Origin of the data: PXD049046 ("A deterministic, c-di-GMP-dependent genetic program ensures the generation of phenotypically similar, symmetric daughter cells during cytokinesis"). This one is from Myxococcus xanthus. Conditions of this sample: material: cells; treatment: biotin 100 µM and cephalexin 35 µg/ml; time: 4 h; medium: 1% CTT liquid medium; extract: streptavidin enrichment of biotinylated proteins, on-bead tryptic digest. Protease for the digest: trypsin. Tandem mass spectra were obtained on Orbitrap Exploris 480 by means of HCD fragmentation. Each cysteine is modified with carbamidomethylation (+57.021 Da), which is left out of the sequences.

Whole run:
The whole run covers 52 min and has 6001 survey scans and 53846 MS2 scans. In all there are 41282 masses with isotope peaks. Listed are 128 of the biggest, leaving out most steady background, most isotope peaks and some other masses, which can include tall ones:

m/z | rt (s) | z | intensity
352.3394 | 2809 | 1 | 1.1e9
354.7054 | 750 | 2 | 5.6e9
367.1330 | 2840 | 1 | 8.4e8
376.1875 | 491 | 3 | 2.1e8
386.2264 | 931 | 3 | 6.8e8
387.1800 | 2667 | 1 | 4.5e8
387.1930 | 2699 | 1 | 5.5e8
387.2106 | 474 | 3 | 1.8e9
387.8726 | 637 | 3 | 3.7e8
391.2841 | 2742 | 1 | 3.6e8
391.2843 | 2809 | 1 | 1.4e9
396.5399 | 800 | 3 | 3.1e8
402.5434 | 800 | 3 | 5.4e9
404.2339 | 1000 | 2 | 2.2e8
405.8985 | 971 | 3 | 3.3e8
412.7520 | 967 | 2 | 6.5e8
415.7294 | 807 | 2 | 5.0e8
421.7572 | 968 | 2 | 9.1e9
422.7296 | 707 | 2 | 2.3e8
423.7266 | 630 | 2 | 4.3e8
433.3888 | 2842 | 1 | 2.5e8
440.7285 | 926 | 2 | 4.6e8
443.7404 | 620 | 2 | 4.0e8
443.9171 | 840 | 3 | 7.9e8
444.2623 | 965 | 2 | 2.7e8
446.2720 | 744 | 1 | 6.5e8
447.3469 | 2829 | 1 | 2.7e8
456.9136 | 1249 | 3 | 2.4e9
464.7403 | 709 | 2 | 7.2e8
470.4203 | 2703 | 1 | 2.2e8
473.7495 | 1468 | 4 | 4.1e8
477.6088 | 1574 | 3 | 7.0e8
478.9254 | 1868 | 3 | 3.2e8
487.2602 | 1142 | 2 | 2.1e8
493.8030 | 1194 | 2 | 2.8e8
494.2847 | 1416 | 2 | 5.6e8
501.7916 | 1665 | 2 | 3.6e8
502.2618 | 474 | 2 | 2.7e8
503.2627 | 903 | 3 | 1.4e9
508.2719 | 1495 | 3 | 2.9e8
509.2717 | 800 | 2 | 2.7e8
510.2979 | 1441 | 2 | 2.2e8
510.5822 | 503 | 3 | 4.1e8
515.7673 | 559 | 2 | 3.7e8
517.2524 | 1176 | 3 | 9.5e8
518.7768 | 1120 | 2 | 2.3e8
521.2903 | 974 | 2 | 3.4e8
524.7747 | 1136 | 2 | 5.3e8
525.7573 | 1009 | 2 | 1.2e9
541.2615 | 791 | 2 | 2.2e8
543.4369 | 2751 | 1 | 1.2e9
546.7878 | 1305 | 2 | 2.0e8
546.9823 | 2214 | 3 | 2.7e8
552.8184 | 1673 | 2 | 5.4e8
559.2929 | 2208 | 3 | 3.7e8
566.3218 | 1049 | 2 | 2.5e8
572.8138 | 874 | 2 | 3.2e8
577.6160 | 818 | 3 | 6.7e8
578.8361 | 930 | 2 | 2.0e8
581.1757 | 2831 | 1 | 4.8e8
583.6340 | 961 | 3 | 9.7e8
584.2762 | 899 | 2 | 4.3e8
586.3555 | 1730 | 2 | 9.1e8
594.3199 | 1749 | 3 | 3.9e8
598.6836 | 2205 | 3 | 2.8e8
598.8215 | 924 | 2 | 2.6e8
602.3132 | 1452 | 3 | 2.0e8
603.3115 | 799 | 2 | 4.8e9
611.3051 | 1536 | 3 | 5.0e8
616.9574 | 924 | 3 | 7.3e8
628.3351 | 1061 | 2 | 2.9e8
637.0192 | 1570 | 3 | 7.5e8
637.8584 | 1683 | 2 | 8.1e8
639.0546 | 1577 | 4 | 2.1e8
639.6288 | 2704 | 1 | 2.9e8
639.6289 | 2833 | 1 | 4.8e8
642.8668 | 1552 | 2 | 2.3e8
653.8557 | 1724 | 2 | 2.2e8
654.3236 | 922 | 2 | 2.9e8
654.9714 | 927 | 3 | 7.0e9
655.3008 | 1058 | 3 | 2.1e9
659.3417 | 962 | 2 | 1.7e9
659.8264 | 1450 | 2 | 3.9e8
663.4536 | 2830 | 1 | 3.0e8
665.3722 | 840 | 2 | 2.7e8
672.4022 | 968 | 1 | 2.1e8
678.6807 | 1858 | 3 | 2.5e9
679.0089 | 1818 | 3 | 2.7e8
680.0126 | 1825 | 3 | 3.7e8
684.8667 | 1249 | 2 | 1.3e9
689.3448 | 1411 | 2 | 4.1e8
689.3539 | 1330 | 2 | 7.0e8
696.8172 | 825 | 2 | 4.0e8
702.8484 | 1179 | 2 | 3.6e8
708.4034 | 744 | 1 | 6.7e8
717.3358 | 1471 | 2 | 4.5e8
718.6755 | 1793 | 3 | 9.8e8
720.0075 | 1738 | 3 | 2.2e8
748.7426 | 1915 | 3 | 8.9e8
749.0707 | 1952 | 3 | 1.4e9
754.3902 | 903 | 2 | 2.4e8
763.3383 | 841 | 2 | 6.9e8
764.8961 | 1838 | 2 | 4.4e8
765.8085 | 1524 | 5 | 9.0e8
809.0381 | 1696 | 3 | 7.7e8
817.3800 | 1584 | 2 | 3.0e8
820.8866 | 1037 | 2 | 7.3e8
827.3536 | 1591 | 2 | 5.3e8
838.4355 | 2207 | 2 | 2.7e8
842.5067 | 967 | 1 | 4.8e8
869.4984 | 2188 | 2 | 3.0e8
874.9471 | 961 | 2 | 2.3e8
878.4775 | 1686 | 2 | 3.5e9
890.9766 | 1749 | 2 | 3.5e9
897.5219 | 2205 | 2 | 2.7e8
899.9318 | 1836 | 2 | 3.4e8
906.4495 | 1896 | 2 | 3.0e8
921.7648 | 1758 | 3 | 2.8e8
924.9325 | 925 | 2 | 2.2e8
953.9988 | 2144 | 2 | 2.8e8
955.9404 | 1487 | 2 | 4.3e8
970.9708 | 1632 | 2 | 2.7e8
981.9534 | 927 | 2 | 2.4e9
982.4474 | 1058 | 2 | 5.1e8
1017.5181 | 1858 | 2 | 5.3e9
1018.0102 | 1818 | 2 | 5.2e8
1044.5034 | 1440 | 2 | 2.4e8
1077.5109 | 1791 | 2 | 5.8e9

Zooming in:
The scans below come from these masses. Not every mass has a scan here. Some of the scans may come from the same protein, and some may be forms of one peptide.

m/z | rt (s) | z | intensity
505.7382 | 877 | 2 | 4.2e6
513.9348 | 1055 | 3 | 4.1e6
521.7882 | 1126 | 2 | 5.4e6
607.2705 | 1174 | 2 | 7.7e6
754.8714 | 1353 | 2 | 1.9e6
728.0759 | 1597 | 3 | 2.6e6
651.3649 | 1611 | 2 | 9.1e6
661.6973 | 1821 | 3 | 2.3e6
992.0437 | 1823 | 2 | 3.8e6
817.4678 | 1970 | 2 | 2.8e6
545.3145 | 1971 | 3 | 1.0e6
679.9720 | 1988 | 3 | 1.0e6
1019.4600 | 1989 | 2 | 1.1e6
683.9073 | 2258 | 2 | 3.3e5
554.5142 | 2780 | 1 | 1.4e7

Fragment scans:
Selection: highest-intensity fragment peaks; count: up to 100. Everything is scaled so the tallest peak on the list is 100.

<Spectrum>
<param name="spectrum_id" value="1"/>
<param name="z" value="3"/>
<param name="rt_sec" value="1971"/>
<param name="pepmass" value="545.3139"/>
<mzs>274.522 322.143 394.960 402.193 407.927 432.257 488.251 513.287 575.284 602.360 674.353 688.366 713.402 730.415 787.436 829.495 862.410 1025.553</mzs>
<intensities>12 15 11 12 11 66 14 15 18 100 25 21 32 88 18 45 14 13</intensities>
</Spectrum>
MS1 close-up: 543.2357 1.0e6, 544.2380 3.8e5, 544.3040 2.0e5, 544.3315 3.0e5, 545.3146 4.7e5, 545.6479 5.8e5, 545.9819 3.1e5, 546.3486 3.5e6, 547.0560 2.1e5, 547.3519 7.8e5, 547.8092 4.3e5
What each peak is: b3 322.143, y4 432.257, b5-H2O 488.251, y6 602.360, b7-H2O 688.366, y7-NH3 713.402, y7 730.415, b8-H2O 787.436, y8 829.495
Proposed sequence: YGTIALSVVQGIGISR, highly likely, 90%
From: Protein translocase subunit SecY (secY, Q1D755)

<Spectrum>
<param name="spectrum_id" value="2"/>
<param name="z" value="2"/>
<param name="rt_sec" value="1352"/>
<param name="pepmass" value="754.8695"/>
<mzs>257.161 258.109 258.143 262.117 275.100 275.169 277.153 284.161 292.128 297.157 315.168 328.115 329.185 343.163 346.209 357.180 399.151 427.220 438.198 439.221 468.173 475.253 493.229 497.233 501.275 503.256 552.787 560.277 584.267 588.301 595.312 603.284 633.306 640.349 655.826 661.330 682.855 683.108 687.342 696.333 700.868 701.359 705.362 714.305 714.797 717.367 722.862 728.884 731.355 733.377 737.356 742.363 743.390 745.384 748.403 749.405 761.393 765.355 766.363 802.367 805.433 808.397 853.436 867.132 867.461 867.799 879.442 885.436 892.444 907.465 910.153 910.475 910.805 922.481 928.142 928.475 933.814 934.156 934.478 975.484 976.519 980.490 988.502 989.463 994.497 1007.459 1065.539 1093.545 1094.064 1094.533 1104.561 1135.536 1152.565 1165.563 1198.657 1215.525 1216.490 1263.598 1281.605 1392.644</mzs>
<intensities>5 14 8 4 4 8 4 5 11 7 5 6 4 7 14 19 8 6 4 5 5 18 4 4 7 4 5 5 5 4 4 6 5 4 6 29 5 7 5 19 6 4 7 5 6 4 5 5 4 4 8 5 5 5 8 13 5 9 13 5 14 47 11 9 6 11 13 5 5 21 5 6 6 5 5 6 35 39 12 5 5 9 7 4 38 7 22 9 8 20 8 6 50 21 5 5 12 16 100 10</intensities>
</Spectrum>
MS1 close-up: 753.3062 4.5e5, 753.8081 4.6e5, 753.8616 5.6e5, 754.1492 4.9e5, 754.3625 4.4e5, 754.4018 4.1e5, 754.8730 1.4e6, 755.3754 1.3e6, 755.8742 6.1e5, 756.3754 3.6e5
What each peak is: y2-H2O 257.161, int QE 258.109, y2-NH3 258.143, y2 275.169, a3 329.185, y3 346.209, b3 357.180, y4 475.253, b5-H2O 497.233, b6-H2O 584.267, y5 661.330, y12-H2O²⁺ 696.333, b7 701.359, y6 808.397, y7 907.465, y8 994.497, y9 1065.539, y10-NH3 1135.536, y10 1152.565, y11-H2O 1263.598, y11 1281.605, y12-NH3 1392.644
Proposed sequence: VQESASVFWEAQK, almost certain, 99%
From: Cell division protein FtsK (BHS09_07210, A0AAE6KR65)

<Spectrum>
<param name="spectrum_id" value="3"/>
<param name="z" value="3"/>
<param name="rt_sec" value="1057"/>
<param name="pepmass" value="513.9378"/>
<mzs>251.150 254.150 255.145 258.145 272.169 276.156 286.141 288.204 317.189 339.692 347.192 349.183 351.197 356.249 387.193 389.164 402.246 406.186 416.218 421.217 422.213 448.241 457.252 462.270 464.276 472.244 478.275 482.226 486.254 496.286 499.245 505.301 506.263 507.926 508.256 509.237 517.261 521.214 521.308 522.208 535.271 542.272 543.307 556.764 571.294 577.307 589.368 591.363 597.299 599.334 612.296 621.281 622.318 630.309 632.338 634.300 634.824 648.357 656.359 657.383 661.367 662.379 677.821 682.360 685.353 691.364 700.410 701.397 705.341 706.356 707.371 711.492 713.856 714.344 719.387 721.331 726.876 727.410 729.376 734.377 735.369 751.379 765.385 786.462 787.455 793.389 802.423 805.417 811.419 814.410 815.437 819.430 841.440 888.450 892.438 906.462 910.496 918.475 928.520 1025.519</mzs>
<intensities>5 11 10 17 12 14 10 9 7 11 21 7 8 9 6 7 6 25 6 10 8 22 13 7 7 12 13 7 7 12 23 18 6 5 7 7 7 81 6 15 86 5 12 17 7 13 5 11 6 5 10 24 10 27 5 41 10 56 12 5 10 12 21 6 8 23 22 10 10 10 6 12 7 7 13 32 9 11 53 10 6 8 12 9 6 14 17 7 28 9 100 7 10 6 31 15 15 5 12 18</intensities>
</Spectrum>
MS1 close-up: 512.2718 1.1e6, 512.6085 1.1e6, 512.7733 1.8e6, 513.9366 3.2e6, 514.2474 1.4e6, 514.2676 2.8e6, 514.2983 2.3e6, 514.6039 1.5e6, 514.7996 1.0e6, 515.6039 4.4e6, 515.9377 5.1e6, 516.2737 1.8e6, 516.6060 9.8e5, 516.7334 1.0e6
What each peak is: b3-H2O 254.150, b5²⁺ 258.145, y2 276.156, y3 347.192, b4 387.193, int STAE 389.164, y4 448.241, int LDKD 472.244, int KDVY 506.263, precursor-H2O³⁺ 507.926, precursor-NH3³⁺ 508.256, y5-H2O 517.261, y5 535.271, y10²⁺ 577.307, b11²⁺ 597.299, b6-H2O 612.296, b6 630.309, y11²⁺ 634.824, y6 648.357, y12-H2O²⁺ 682.360, y12²⁺ 691.364, y13²⁺ 726.876, b7 729.376, y7 811.419, b8 892.438, y8 910.496, y9 1025.519
Proposed sequence: SALDKDVYLSTAEK, highly likely, 90%
From: Cell division protein FtsK (BHS09_07210, A0AAE6KR65)
Likely also present: IKEDIGYSIDCAR, 3+, precursor 513.92. Ions: y3 406.186, b4 486.254, y4 521.214, y5 634.300, b6 656.359, y6 721.331, b7 819.430, b8 906.462

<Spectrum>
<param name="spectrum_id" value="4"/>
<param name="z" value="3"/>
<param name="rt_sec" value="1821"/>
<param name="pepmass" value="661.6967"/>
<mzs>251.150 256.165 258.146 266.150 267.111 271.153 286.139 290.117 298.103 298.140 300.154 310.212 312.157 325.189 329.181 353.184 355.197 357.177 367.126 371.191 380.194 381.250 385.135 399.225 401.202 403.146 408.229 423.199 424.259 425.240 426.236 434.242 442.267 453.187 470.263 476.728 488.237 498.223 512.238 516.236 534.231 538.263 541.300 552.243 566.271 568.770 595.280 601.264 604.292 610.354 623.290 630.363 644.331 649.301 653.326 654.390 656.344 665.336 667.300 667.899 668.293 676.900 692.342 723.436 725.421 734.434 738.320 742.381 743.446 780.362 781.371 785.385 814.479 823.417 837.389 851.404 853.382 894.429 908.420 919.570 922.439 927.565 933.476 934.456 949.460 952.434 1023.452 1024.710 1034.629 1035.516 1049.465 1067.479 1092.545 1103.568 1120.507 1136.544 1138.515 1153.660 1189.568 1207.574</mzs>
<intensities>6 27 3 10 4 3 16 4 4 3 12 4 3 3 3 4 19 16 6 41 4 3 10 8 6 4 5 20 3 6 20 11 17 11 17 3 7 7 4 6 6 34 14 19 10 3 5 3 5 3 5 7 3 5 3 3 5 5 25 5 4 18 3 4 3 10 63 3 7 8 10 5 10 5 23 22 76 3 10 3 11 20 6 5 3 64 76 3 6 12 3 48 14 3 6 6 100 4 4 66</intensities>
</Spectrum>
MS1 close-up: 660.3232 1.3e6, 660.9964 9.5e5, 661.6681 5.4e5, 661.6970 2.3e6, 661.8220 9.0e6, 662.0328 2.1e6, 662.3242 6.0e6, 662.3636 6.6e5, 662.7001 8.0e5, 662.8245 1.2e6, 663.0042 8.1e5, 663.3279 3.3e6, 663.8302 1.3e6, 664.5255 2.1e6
What each peak is: y5²⁺ 271.153, b3-H2O 298.103, b4-H2O 385.135, b4 403.146, y4-H2O 426.236, a5 488.237, b5-H2O 498.223, b5 516.236, y5 541.300, b6-H2O 595.280, y6 654.390, y14-H2O²⁺ 676.900, y7 725.421, y15²⁺ 734.434, b8 781.371, y9-H2O 919.570, b10 949.460, y10 1034.629
Proposed sequence: EADSLPPAPAPVLALPEKAP, highly likely, 90%
From: Cell division protein FtsK (BHS09_07210, A0AAE6KR65)

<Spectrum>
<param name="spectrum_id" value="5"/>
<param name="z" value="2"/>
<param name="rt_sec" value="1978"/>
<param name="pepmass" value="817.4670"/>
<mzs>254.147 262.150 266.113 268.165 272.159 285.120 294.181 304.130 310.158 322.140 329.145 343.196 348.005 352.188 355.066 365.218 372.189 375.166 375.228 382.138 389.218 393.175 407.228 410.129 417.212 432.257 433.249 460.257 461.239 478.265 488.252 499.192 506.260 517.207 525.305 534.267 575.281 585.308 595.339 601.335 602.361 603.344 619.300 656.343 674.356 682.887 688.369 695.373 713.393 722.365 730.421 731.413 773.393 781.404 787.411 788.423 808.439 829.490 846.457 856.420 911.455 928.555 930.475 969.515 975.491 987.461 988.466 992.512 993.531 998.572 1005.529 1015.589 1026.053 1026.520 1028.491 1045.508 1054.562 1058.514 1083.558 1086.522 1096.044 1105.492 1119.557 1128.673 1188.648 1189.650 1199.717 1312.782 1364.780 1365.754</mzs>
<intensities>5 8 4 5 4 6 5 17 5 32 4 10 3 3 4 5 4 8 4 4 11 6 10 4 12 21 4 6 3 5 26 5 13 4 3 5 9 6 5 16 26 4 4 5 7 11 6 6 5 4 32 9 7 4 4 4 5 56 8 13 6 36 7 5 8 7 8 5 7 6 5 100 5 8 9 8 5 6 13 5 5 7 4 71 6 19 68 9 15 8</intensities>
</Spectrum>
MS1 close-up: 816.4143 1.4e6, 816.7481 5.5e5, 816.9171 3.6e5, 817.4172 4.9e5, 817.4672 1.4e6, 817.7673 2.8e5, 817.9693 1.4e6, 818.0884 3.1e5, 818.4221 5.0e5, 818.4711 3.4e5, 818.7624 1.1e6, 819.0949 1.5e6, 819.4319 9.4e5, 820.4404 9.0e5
The same neutral mass as scan 1, in a different charge state and at about the same time. Shared peaks include scan 1's b3, y4, y6, y7 and y8.
What each peak is: y2 262.150, int GTI 272.159, b3-H2O 304.130, b3 322.140, int GTIA 343.196, b4-H2O 417.212, y4 432.257, a5 478.265, b5-H2O 488.252, b5 506.260, b6-H2O 601.335, y6 602.361, b7-H2O 688.369, y7-NH3 713.393, y7 730.421, y8 829.490, y9 928.555, y10-NH3 998.572, y10 1015.589, y11 1128.673, y12 1199.717, y13 1312.782
Proposed sequence: YGTIALSVVQGIGISR, almost certain, 99%
From: Protein translocase subunit SecY (secY, Q1D755)

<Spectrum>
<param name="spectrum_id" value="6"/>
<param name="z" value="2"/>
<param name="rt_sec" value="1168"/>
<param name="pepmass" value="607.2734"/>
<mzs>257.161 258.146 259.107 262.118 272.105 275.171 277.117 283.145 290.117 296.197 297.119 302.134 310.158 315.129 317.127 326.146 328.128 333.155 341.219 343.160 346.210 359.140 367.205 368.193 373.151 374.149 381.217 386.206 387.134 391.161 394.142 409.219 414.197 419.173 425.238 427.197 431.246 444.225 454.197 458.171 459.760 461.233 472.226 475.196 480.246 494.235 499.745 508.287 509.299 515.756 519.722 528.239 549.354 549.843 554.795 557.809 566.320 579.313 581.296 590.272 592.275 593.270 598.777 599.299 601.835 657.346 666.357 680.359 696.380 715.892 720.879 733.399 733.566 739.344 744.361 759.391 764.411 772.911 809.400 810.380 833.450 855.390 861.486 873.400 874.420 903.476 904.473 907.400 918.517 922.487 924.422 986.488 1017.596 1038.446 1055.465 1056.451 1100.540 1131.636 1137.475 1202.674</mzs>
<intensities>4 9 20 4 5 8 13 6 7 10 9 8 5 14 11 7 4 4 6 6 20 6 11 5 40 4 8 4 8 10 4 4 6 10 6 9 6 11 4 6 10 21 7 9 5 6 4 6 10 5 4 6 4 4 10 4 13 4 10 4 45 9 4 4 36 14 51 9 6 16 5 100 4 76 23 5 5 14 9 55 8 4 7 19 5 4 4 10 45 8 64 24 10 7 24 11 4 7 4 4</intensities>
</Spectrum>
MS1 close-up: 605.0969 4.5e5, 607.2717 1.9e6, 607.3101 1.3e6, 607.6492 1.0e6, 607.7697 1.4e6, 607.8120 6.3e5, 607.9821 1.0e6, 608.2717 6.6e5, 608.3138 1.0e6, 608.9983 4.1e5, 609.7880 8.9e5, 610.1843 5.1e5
What each peak is: y2-H2O 257.161, y2-NH3 258.146, a3 262.118, b3-H2O 272.105, y2 275.171, b3 290.117, int DAQ 315.129, int AMN 317.127, int NAF 333.155, y3 346.210, b4-NH3 387.134, int FMD 394.142, b5-NH3 458.171, y4 461.233, b5 475.196, y9-NH3²⁺ 519.722, y9²⁺ 528.239, y5 592.275, y6 739.344, y7 810.380, y8-NH3 907.400, y8 924.422, y9-NH3 1038.446, y9 1055.465
Proposed sequence: SAMNAFMDAQK, almost certain, 99%
From: Protein translocase subunit SecY (secY, Q1D755)
Likely also present: LNLEYTVM[Oxidation]SK, 2+, precursor 607.31. Ions: b3 341.219, y4 480.246, y5 581.296, y6 744.361, y7 873.400, y8 986.488

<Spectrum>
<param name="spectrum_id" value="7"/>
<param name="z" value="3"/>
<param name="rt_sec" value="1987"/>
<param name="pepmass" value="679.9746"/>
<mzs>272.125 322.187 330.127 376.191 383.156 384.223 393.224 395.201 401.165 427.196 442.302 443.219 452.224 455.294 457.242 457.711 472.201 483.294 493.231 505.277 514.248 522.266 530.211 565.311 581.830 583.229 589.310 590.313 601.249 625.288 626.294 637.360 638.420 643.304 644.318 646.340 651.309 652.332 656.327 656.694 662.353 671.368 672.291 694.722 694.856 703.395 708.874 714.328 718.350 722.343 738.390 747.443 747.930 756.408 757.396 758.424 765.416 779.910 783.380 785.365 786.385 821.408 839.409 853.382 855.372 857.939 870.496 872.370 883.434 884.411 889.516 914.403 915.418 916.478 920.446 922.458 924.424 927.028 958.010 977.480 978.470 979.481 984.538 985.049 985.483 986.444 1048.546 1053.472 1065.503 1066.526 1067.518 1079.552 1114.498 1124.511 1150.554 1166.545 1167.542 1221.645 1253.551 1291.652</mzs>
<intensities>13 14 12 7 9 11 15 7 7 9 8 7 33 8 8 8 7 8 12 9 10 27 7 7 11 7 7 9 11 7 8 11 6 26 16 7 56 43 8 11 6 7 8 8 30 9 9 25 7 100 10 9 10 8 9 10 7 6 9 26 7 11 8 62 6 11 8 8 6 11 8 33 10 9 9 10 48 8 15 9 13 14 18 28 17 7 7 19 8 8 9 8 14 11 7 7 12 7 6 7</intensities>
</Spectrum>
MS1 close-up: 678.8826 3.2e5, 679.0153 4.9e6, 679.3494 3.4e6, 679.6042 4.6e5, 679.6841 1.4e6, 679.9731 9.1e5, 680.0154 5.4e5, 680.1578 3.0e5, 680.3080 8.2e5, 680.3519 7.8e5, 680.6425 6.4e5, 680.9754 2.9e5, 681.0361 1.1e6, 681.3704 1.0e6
What each peak is: int AEA 272.125, y2 322.187, int AEE 330.127, y3-NH3 376.191, y3 393.224, int AEEA 401.165, y7²⁺ 427.196, b4 443.219, b5 514.248, y4 522.266, b6-H2O 625.288, b6 643.304, y5 651.309, b7 714.328, y6 722.343, b8 785.365, y7 853.382, b9 914.403, y8 924.424, y9 1053.472, b11 1114.498, y10 1124.511, y11 1253.551
Proposed sequence: LAEEAEAAEAEAMAEEAFR, almost certain, 99%
From: Cell division protein FtsK (BHS09_07210, A0AAE6KR65)
Likely also present: KLTVPVWITPGHADDTVTMSLGYGR, 4+, precursor 679.35. Ions: y3 395.201, b4 442.302, y4 452.224, y5 565.311, b6 638.420, y7 783.380

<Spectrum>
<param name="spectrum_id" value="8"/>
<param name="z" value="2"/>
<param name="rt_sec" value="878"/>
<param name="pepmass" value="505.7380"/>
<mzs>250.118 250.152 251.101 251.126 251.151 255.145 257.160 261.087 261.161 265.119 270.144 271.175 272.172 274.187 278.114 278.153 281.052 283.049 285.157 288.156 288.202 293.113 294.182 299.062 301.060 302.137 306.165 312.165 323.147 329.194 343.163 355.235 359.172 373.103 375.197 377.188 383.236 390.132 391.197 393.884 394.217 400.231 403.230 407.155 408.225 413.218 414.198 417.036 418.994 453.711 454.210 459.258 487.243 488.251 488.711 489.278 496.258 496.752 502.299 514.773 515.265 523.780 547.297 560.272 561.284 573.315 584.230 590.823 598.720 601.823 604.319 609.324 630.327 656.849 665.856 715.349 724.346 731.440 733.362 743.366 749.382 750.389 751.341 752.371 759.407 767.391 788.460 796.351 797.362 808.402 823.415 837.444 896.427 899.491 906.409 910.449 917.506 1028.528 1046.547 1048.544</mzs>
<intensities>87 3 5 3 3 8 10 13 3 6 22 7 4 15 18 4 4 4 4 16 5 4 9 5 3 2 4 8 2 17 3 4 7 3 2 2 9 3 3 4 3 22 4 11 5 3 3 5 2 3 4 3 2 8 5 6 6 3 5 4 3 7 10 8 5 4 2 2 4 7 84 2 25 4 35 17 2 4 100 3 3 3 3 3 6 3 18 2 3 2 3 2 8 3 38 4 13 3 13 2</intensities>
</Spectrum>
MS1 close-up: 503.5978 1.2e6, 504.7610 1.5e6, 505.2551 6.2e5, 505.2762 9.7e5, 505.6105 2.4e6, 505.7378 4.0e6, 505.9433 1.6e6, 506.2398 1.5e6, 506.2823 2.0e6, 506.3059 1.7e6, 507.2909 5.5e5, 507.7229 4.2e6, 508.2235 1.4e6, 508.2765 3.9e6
What each peak is: a2 250.118, y2-NH3 255.145, b2-NH3 261.087, int YE-CO 265.119, y2 272.172, b2 278.114, int YE 293.113, y3-NH3 312.165, y3 329.194, b3-NH3 390.132, y4 400.231, b3 407.155, y5 547.297, y6 604.319, y7-H2O 715.349, y7 733.362, y8 896.427
Proposed sequence: NYEGFAGPR, almost certain, 99%
From: Protein translocase subunit SecY (secY, Q1D755)
Likely also present: ALAGGVEEGTKVEVR, 3+, precursor 505.61. Ions: y2 274.187, y3 403.230, y4 502.299, y6 731.440, y7 788.460, y8 917.506, y9 1046.547

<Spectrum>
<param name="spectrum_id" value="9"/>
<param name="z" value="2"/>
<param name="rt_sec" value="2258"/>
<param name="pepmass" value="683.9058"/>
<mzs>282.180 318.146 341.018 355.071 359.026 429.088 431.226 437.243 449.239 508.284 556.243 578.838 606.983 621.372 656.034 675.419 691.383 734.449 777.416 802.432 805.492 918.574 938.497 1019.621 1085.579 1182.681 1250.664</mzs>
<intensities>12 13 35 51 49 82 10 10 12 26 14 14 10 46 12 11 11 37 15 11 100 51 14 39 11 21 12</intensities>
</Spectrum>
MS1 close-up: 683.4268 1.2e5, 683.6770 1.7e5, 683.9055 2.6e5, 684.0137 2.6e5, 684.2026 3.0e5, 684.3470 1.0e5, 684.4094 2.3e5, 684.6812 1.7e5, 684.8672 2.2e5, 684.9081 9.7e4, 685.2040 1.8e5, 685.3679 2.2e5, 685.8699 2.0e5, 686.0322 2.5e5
What each peak is: b4-H2O 431.226, y3 437.243, b4 449.239, y4 508.284, y5 621.372, y6 734.449, y7 805.492, y8 918.574, y9 1019.621, y10 1182.681
Proposed sequence: LAYTLALLAVYR, almost certain, 99%
From: Protein translocase subunit SecY (secY, Q1D755)

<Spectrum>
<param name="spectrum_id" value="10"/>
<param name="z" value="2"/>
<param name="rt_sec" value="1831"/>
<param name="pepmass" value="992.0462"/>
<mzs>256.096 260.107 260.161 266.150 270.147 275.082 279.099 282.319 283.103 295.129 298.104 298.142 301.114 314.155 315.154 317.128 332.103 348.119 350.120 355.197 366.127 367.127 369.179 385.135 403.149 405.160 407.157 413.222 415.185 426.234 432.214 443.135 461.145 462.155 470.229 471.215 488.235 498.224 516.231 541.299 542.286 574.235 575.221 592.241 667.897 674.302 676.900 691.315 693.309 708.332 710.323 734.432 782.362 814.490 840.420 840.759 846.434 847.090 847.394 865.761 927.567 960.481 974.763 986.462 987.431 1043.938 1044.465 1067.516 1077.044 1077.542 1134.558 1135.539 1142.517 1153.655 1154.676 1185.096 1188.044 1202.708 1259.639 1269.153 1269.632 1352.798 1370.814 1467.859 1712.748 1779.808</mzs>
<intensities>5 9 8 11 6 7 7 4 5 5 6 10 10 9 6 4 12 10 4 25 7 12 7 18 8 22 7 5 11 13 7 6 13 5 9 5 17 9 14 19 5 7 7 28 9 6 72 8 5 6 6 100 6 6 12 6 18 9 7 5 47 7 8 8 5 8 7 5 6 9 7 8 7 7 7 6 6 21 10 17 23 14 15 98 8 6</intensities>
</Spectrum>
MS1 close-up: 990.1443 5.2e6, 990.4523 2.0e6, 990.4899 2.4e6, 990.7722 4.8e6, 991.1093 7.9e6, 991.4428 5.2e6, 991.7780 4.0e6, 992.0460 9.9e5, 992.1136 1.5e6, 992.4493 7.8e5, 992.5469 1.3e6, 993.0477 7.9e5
Same neutral mass as scan 4, in a different charge state and at about the same time. The peaks in common include scan 4's b4, b5, y5 and y15²⁺.
What each peak is: int PPA 266.150, b3-H2O 298.104, int PEK 355.197, b4-H2O 385.135, b4 403.149, y4-H2O 426.234, a5 488.235, b5-H2O 498.224, b5 516.231, y5 541.299, y14-H2O²⁺ 676.900, b7 710.323, y15²⁺ 734.432, y12 1202.708, y14-H2O 1352.798, y14 1370.814, y15 1467.859
Proposed sequence: EADSLPPAPAPVLALPEKAP, highly likely, 90%
From: Cell division protein FtsK (BHS09_07210, A0AAE6KR65)

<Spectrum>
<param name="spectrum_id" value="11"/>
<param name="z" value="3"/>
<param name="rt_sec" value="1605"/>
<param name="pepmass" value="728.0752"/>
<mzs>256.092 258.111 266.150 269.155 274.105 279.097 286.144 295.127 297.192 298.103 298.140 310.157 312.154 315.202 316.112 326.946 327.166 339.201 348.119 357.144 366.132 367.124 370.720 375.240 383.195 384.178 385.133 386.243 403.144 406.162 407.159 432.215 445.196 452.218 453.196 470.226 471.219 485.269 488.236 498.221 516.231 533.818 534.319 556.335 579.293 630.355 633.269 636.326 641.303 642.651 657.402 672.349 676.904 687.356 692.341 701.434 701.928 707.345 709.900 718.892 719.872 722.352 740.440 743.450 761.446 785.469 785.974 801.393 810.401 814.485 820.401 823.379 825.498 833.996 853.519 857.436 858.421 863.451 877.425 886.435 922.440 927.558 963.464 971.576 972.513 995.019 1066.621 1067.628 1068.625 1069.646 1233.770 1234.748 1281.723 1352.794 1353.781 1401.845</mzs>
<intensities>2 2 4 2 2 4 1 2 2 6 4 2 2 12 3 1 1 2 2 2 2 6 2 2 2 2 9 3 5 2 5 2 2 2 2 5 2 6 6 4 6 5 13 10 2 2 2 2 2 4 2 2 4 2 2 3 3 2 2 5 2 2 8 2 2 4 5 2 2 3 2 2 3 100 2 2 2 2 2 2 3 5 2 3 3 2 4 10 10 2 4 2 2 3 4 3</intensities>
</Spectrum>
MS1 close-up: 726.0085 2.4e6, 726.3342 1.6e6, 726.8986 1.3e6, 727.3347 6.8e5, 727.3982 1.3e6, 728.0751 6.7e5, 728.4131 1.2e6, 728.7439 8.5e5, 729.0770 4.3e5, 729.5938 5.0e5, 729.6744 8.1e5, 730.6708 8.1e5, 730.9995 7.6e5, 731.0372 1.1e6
Relative to scan 10, the neutral mass is about 199.13 Da heavier. Shared peaks include that scan's b4 and b5. Shifted by that mass, divided by the ion's charge: scan 10's y5 to 740.440 (y7 here), y12 to 1401.845 (y14 here), y15²⁺ to 833.996 (y17²⁺ here).
What each peak is: int ADS-H2O 256.092, int PPA 266.150, int ADS 274.105, y3-H2O 297.192, b3-H2O 298.103, y3 315.202, b3 316.112, y7²⁺ 370.720, b4-H2O 385.133, y4 386.243, b4 403.144, a5 488.236, b5-H2O 498.221, b5 516.231, y14²⁺ 701.434, y7 740.440, y16²⁺ 785.469, y16²⁺ 13C 785.974, y17-NH3²⁺ 825.498, y17²⁺ 833.996, y8 853.519, y12 1233.770, y14 1401.845
Proposed sequence: EADSLPPAPAPVLALPEKAPAK, highly likely, 90%
From: Cell division protein FtsK (BHS09_07210, A0AAE6KR65)

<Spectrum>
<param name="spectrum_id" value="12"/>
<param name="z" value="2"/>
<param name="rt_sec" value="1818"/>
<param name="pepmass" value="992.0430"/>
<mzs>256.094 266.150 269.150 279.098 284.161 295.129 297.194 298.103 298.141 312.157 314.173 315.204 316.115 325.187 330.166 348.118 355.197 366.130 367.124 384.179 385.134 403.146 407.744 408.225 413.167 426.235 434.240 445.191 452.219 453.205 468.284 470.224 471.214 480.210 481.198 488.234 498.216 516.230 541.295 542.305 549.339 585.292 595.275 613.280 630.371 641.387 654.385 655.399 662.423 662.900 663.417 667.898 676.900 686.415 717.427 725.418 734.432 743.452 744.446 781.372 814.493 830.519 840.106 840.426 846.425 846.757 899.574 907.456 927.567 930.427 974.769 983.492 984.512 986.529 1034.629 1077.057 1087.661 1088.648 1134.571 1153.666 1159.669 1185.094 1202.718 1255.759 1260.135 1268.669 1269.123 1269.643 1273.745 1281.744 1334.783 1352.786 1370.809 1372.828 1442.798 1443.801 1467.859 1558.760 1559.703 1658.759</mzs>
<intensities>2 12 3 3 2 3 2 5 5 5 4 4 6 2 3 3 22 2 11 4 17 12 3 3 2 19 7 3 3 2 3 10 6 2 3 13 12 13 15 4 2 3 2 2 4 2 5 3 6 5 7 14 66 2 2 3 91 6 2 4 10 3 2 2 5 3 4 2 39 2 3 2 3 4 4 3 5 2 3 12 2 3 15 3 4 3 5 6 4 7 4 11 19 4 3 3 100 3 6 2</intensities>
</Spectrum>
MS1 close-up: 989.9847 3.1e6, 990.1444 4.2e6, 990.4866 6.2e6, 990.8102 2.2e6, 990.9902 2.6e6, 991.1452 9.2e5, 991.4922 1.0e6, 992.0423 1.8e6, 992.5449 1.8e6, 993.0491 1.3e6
The same neutral mass as scan 4, at another charge and at about the same time. Shared peaks include that scan's b4, b5, b8, y5, y6, y7, y10 and y15²⁺.
What each peak is: int PPA 266.150, y3-H2O 297.194, b3-H2O 298.103, y3 315.204, b3 316.115, int PEK 355.197, b4-H2O 385.134, b4 403.146, y4-H2O 426.235, int PPAPA 434.240, int LPEK 468.284, a5 488.234, b5-H2O 498.216, b5 516.230, y5 541.295, int PAPVLA 549.339, a6 585.292, b6-H2O 595.275, b6 613.280, y6 654.385, y14-H2O²⁺ 676.900, y7 725.418, y15²⁺ 734.432, b8 781.372, y10 1034.629, y11-H2O 1087.661, y11-NH3 1088.648, y12 1202.718, y13-H2O 1255.759, y13 1273.745, y14-H2O 1352.786, y14 1370.809, b15 1442.798, b15 13C 1443.801, y15 1467.859
Proposed sequence: EADSLPPAPAPVLALPEKAP, almost certain, 99%
From: Cell division protein FtsK (BHS09_07210, A0AAE6KR65)

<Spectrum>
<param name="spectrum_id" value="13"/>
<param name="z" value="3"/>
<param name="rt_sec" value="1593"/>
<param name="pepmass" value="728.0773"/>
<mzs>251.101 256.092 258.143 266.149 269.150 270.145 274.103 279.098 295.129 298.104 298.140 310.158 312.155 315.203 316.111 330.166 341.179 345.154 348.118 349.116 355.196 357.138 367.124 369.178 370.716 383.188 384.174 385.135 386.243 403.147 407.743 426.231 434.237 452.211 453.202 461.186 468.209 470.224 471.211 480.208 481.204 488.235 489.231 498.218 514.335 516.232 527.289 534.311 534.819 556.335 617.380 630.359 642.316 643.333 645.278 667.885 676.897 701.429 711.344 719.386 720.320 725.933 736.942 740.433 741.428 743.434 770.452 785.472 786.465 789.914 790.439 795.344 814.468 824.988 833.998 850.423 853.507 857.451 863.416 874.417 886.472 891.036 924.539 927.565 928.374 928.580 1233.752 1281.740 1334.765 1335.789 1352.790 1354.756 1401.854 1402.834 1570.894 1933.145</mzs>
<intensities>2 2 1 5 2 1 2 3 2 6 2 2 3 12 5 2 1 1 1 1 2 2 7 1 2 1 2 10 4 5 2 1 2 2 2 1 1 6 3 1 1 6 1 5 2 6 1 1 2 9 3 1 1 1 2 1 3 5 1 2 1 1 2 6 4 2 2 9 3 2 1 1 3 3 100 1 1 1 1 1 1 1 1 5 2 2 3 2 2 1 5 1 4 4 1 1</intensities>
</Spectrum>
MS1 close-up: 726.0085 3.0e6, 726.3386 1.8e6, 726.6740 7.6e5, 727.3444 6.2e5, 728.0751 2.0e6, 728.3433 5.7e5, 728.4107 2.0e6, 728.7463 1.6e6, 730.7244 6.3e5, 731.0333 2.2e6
Same precursor as scan 11 and at about the same time. The peaks in common include scan 11's y7, y7²⁺, y8, y12, y14, y14²⁺, y16²⁺ and y17²⁺.
What each peak is: int ADS-H2O 256.092, int EK 258.143, int PPA 266.149, int ADS 274.103, b3-H2O 298.104, y3 315.203, b3 316.111, int PEK 355.196, y7²⁺ 370.716, b4-H2O 385.135, y4 386.243, b4 403.147, int PEKA 426.231, int PPAPA 434.237, a5 488.235, b5-H2O 498.218, y5 514.335, b5 516.232, y12²⁺ 617.380, y14²⁺ 701.429, y15²⁺ 736.942, y7 740.433, y16²⁺ 785.472, y17-H2O²⁺ 824.988, y17²⁺ 833.998, y8 853.507, y9 924.539, y12 1233.752, y14 1401.854
Proposed sequence: EADSLPPAPAPVLALPEKAPAK, almost certain, 99%
From: Cell division protein FtsK (BHS09_07210, A0AAE6KR65)

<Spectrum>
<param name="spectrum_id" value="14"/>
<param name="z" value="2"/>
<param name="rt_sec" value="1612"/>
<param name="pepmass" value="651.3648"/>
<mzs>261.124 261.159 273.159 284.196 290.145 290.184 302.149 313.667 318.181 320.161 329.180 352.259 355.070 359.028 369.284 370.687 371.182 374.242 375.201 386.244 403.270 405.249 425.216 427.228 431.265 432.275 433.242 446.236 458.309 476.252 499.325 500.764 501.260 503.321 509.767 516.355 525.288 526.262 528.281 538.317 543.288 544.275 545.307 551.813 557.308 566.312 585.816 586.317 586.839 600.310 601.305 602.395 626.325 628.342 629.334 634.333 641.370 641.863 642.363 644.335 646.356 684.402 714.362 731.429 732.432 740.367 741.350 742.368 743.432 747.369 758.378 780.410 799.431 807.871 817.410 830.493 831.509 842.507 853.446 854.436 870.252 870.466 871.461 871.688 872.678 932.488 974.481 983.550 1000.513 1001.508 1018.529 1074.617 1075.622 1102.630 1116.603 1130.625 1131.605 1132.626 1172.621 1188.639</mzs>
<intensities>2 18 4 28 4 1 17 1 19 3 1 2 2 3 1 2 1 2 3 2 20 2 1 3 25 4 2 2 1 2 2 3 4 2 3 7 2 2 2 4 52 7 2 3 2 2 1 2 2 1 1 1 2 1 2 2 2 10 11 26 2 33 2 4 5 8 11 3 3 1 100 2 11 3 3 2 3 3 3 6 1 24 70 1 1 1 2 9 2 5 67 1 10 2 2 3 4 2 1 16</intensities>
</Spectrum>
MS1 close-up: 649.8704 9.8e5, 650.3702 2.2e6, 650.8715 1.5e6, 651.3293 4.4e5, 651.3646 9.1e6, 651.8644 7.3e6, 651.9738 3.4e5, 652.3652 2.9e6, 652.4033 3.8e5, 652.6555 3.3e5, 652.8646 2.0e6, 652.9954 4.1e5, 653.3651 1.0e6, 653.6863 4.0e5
What each peak is: int IF 261.159, b3 284.196, y2 290.145, y6-H2O²⁺ 313.667, int GIF 318.181, int INT 329.180, y7-H2O²⁺ 370.687, y7-NH3²⁺ 371.182, int IFI 374.242, int FIN 375.201, a4 403.270, y8-H2O²⁺ 427.228, b4 431.265, y4 446.236, int FINT 476.252, y9-H2O²⁺ 500.764, y9-NH3²⁺ 501.260, y9²⁺ 509.767, y5-NH3 526.262, y5 543.288, y10-H2O²⁺ 557.308, y10²⁺ 566.312, y11-H2O²⁺ 585.816, y11-H2O²⁺ 13C 586.317, y6-H2O 626.325, b6-NH3 641.370, precursor-H2O²⁺ 642.363, y6 644.335, y7-H2O 740.367, y7-NH3 741.350, y7 758.378, y8-H2O 853.446, y8-NH3 854.436, y8 871.461, y9-H2O 1000.513, y9-NH3 1001.508, y9 1018.529, y10 1131.605, y11 1188.639
Proposed sequence: IGIFINTPGVDR, almost certain, 99%
From: Protein translocase subunit SecY (secY, Q1D755)
Likely also present: ATFIADPEGIIR, 2+, precursor 651.86. Ions: b3 320.161, b4 433.242, y4 458.309, y6 684.402, y7 799.431, y8 870.466, y9 983.550, y10 1130.625

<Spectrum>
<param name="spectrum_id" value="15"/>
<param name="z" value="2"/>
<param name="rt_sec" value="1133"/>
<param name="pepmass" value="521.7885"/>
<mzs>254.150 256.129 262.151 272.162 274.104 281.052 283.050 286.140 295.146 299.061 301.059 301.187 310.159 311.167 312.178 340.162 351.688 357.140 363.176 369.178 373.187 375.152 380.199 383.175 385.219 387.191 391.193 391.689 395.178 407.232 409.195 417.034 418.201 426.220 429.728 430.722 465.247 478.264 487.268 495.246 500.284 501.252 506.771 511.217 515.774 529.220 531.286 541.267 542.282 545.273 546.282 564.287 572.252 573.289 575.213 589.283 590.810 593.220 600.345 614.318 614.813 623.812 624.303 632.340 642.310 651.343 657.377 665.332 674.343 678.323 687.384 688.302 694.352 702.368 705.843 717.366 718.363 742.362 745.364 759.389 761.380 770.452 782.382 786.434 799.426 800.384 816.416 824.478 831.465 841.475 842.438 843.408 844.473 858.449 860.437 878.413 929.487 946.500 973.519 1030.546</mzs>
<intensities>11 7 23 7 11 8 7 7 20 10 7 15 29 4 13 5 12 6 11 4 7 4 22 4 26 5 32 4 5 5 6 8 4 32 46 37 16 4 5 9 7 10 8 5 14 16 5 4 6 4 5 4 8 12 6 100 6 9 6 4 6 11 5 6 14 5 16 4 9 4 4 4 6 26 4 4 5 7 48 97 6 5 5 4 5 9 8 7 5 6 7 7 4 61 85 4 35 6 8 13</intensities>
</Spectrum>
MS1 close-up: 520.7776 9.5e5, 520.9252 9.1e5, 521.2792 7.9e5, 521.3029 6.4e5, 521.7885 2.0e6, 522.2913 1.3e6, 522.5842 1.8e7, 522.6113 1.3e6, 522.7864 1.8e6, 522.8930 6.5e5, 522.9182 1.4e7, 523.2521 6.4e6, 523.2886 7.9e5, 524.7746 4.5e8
What each peak is: y2 262.151, y4²⁺ 373.187, y3 391.193, b6-NH3²⁺ 426.220, y5²⁺ 429.728, y6²⁺ 465.247, y4 745.364, y5 858.449, y6 929.487
Proposed sequence: LALK[Biotin]ESR, highly likely, 90%
From: Cell division protein FtsK (BHS09_07210, A0AAE6KR65)

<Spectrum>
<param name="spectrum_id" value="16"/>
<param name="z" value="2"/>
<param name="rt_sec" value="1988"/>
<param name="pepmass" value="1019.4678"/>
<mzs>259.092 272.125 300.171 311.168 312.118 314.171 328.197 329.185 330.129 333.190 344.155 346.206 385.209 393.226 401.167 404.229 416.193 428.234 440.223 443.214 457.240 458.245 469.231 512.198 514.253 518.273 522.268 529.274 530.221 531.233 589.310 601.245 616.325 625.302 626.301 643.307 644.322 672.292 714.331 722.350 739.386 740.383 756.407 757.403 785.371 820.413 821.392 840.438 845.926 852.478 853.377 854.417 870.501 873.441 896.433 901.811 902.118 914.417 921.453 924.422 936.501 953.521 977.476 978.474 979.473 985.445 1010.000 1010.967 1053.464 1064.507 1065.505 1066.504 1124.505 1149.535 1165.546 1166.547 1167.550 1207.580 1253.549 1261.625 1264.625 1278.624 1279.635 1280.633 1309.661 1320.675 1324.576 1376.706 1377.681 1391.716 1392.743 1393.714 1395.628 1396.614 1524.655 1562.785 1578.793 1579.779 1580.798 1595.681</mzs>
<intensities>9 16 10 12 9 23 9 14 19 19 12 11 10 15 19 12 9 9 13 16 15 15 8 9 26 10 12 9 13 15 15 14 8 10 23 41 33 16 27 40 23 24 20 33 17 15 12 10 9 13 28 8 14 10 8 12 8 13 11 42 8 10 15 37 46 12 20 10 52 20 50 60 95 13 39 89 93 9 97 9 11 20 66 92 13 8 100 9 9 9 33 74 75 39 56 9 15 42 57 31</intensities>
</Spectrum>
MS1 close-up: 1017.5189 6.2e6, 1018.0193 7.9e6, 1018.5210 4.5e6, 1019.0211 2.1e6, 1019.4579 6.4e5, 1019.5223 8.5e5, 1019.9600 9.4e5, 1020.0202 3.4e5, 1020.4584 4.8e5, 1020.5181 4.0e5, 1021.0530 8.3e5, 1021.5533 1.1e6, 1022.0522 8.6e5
The same neutral mass as scan 7, at another charge and at about the same time. Recurring here: that scan's y3, y4, y6, y7, y8, y9, y10 and y11.
What each peak is: int AEA 272.125, int AEE-H2O 312.118, b3 314.171, int AEE 330.129, y3 393.226, int AEEA 401.167, b4 443.214, b5 514.253, y4 522.268, b7 714.331, y6 722.350, b8 785.371, y7 853.377, b9 914.417, y8 924.422, b10 985.445, y9 1053.464, y10 1124.505, y11 1253.549, y12 1324.576, y13 1395.628, y14 1524.655, y15 1595.681
Proposed sequence: LAEEAEAAEAEAMAEEAFR, highly likely, 90%
From: Cell division protein FtsK (BHS09_07210, A0AAE6KR65)

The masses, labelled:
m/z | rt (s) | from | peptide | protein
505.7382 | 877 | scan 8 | NYEGFAGPR | secY
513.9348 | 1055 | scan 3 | SALDKDVYLSTAEK | Cell division protein FtsK (A0AAE6KR65)
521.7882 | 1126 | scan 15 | LALK[Biotin]ESR | Cell division protein FtsK (A0AAE6KR65)
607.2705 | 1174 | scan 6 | SAMNAFMDAQK | secY
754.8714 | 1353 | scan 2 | VQESASVFWEAQK | Cell division protein FtsK (A0AAE6KR65)
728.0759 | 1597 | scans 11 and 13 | EADSLPPAPAPVLALPEKAPAK | Cell division protein FtsK (A0AAE6KR65)
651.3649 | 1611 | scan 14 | IGIFINTPGVDR | secY
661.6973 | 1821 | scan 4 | EADSLPPAPAPVLALPEKAP | Cell division protein FtsK (A0AAE6KR65)
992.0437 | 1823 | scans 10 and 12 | EADSLPPAPAPVLALPEKAP | Cell division protein FtsK (A0AAE6KR65)
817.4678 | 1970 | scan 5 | YGTIALSVVQGIGISR | secY
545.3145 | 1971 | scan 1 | YGTIALSVVQGIGISR | secY
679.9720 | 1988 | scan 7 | LAEEAEAAEAEAMAEEAFR | Cell division protein FtsK (A0AAE6KR65)
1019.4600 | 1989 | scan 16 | LAEEAEAAEAEAMAEEAFR | Cell division protein FtsK (A0AAE6KR65)
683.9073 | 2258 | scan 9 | LAYTLALLAVYR | secY
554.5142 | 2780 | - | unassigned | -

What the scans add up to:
- Scans 1, 5, 6, 8, 9 and 14: 5 peptides of Protein translocase subunit SecY (secY, Q1D755). These scans cover residues 19-53, 120-135 and 428-436 of its 448 residues.
- Scans 2, 3, 4, 7, 10, 11, 12, 13, 15 and 16: 6 peptides of Cell division protein FtsK (BHS09_07210, A0AAE6KR65). These scans cover residues 251-263, 300-318, 333-339, 357-378 and 518-531 of its 1063 residues.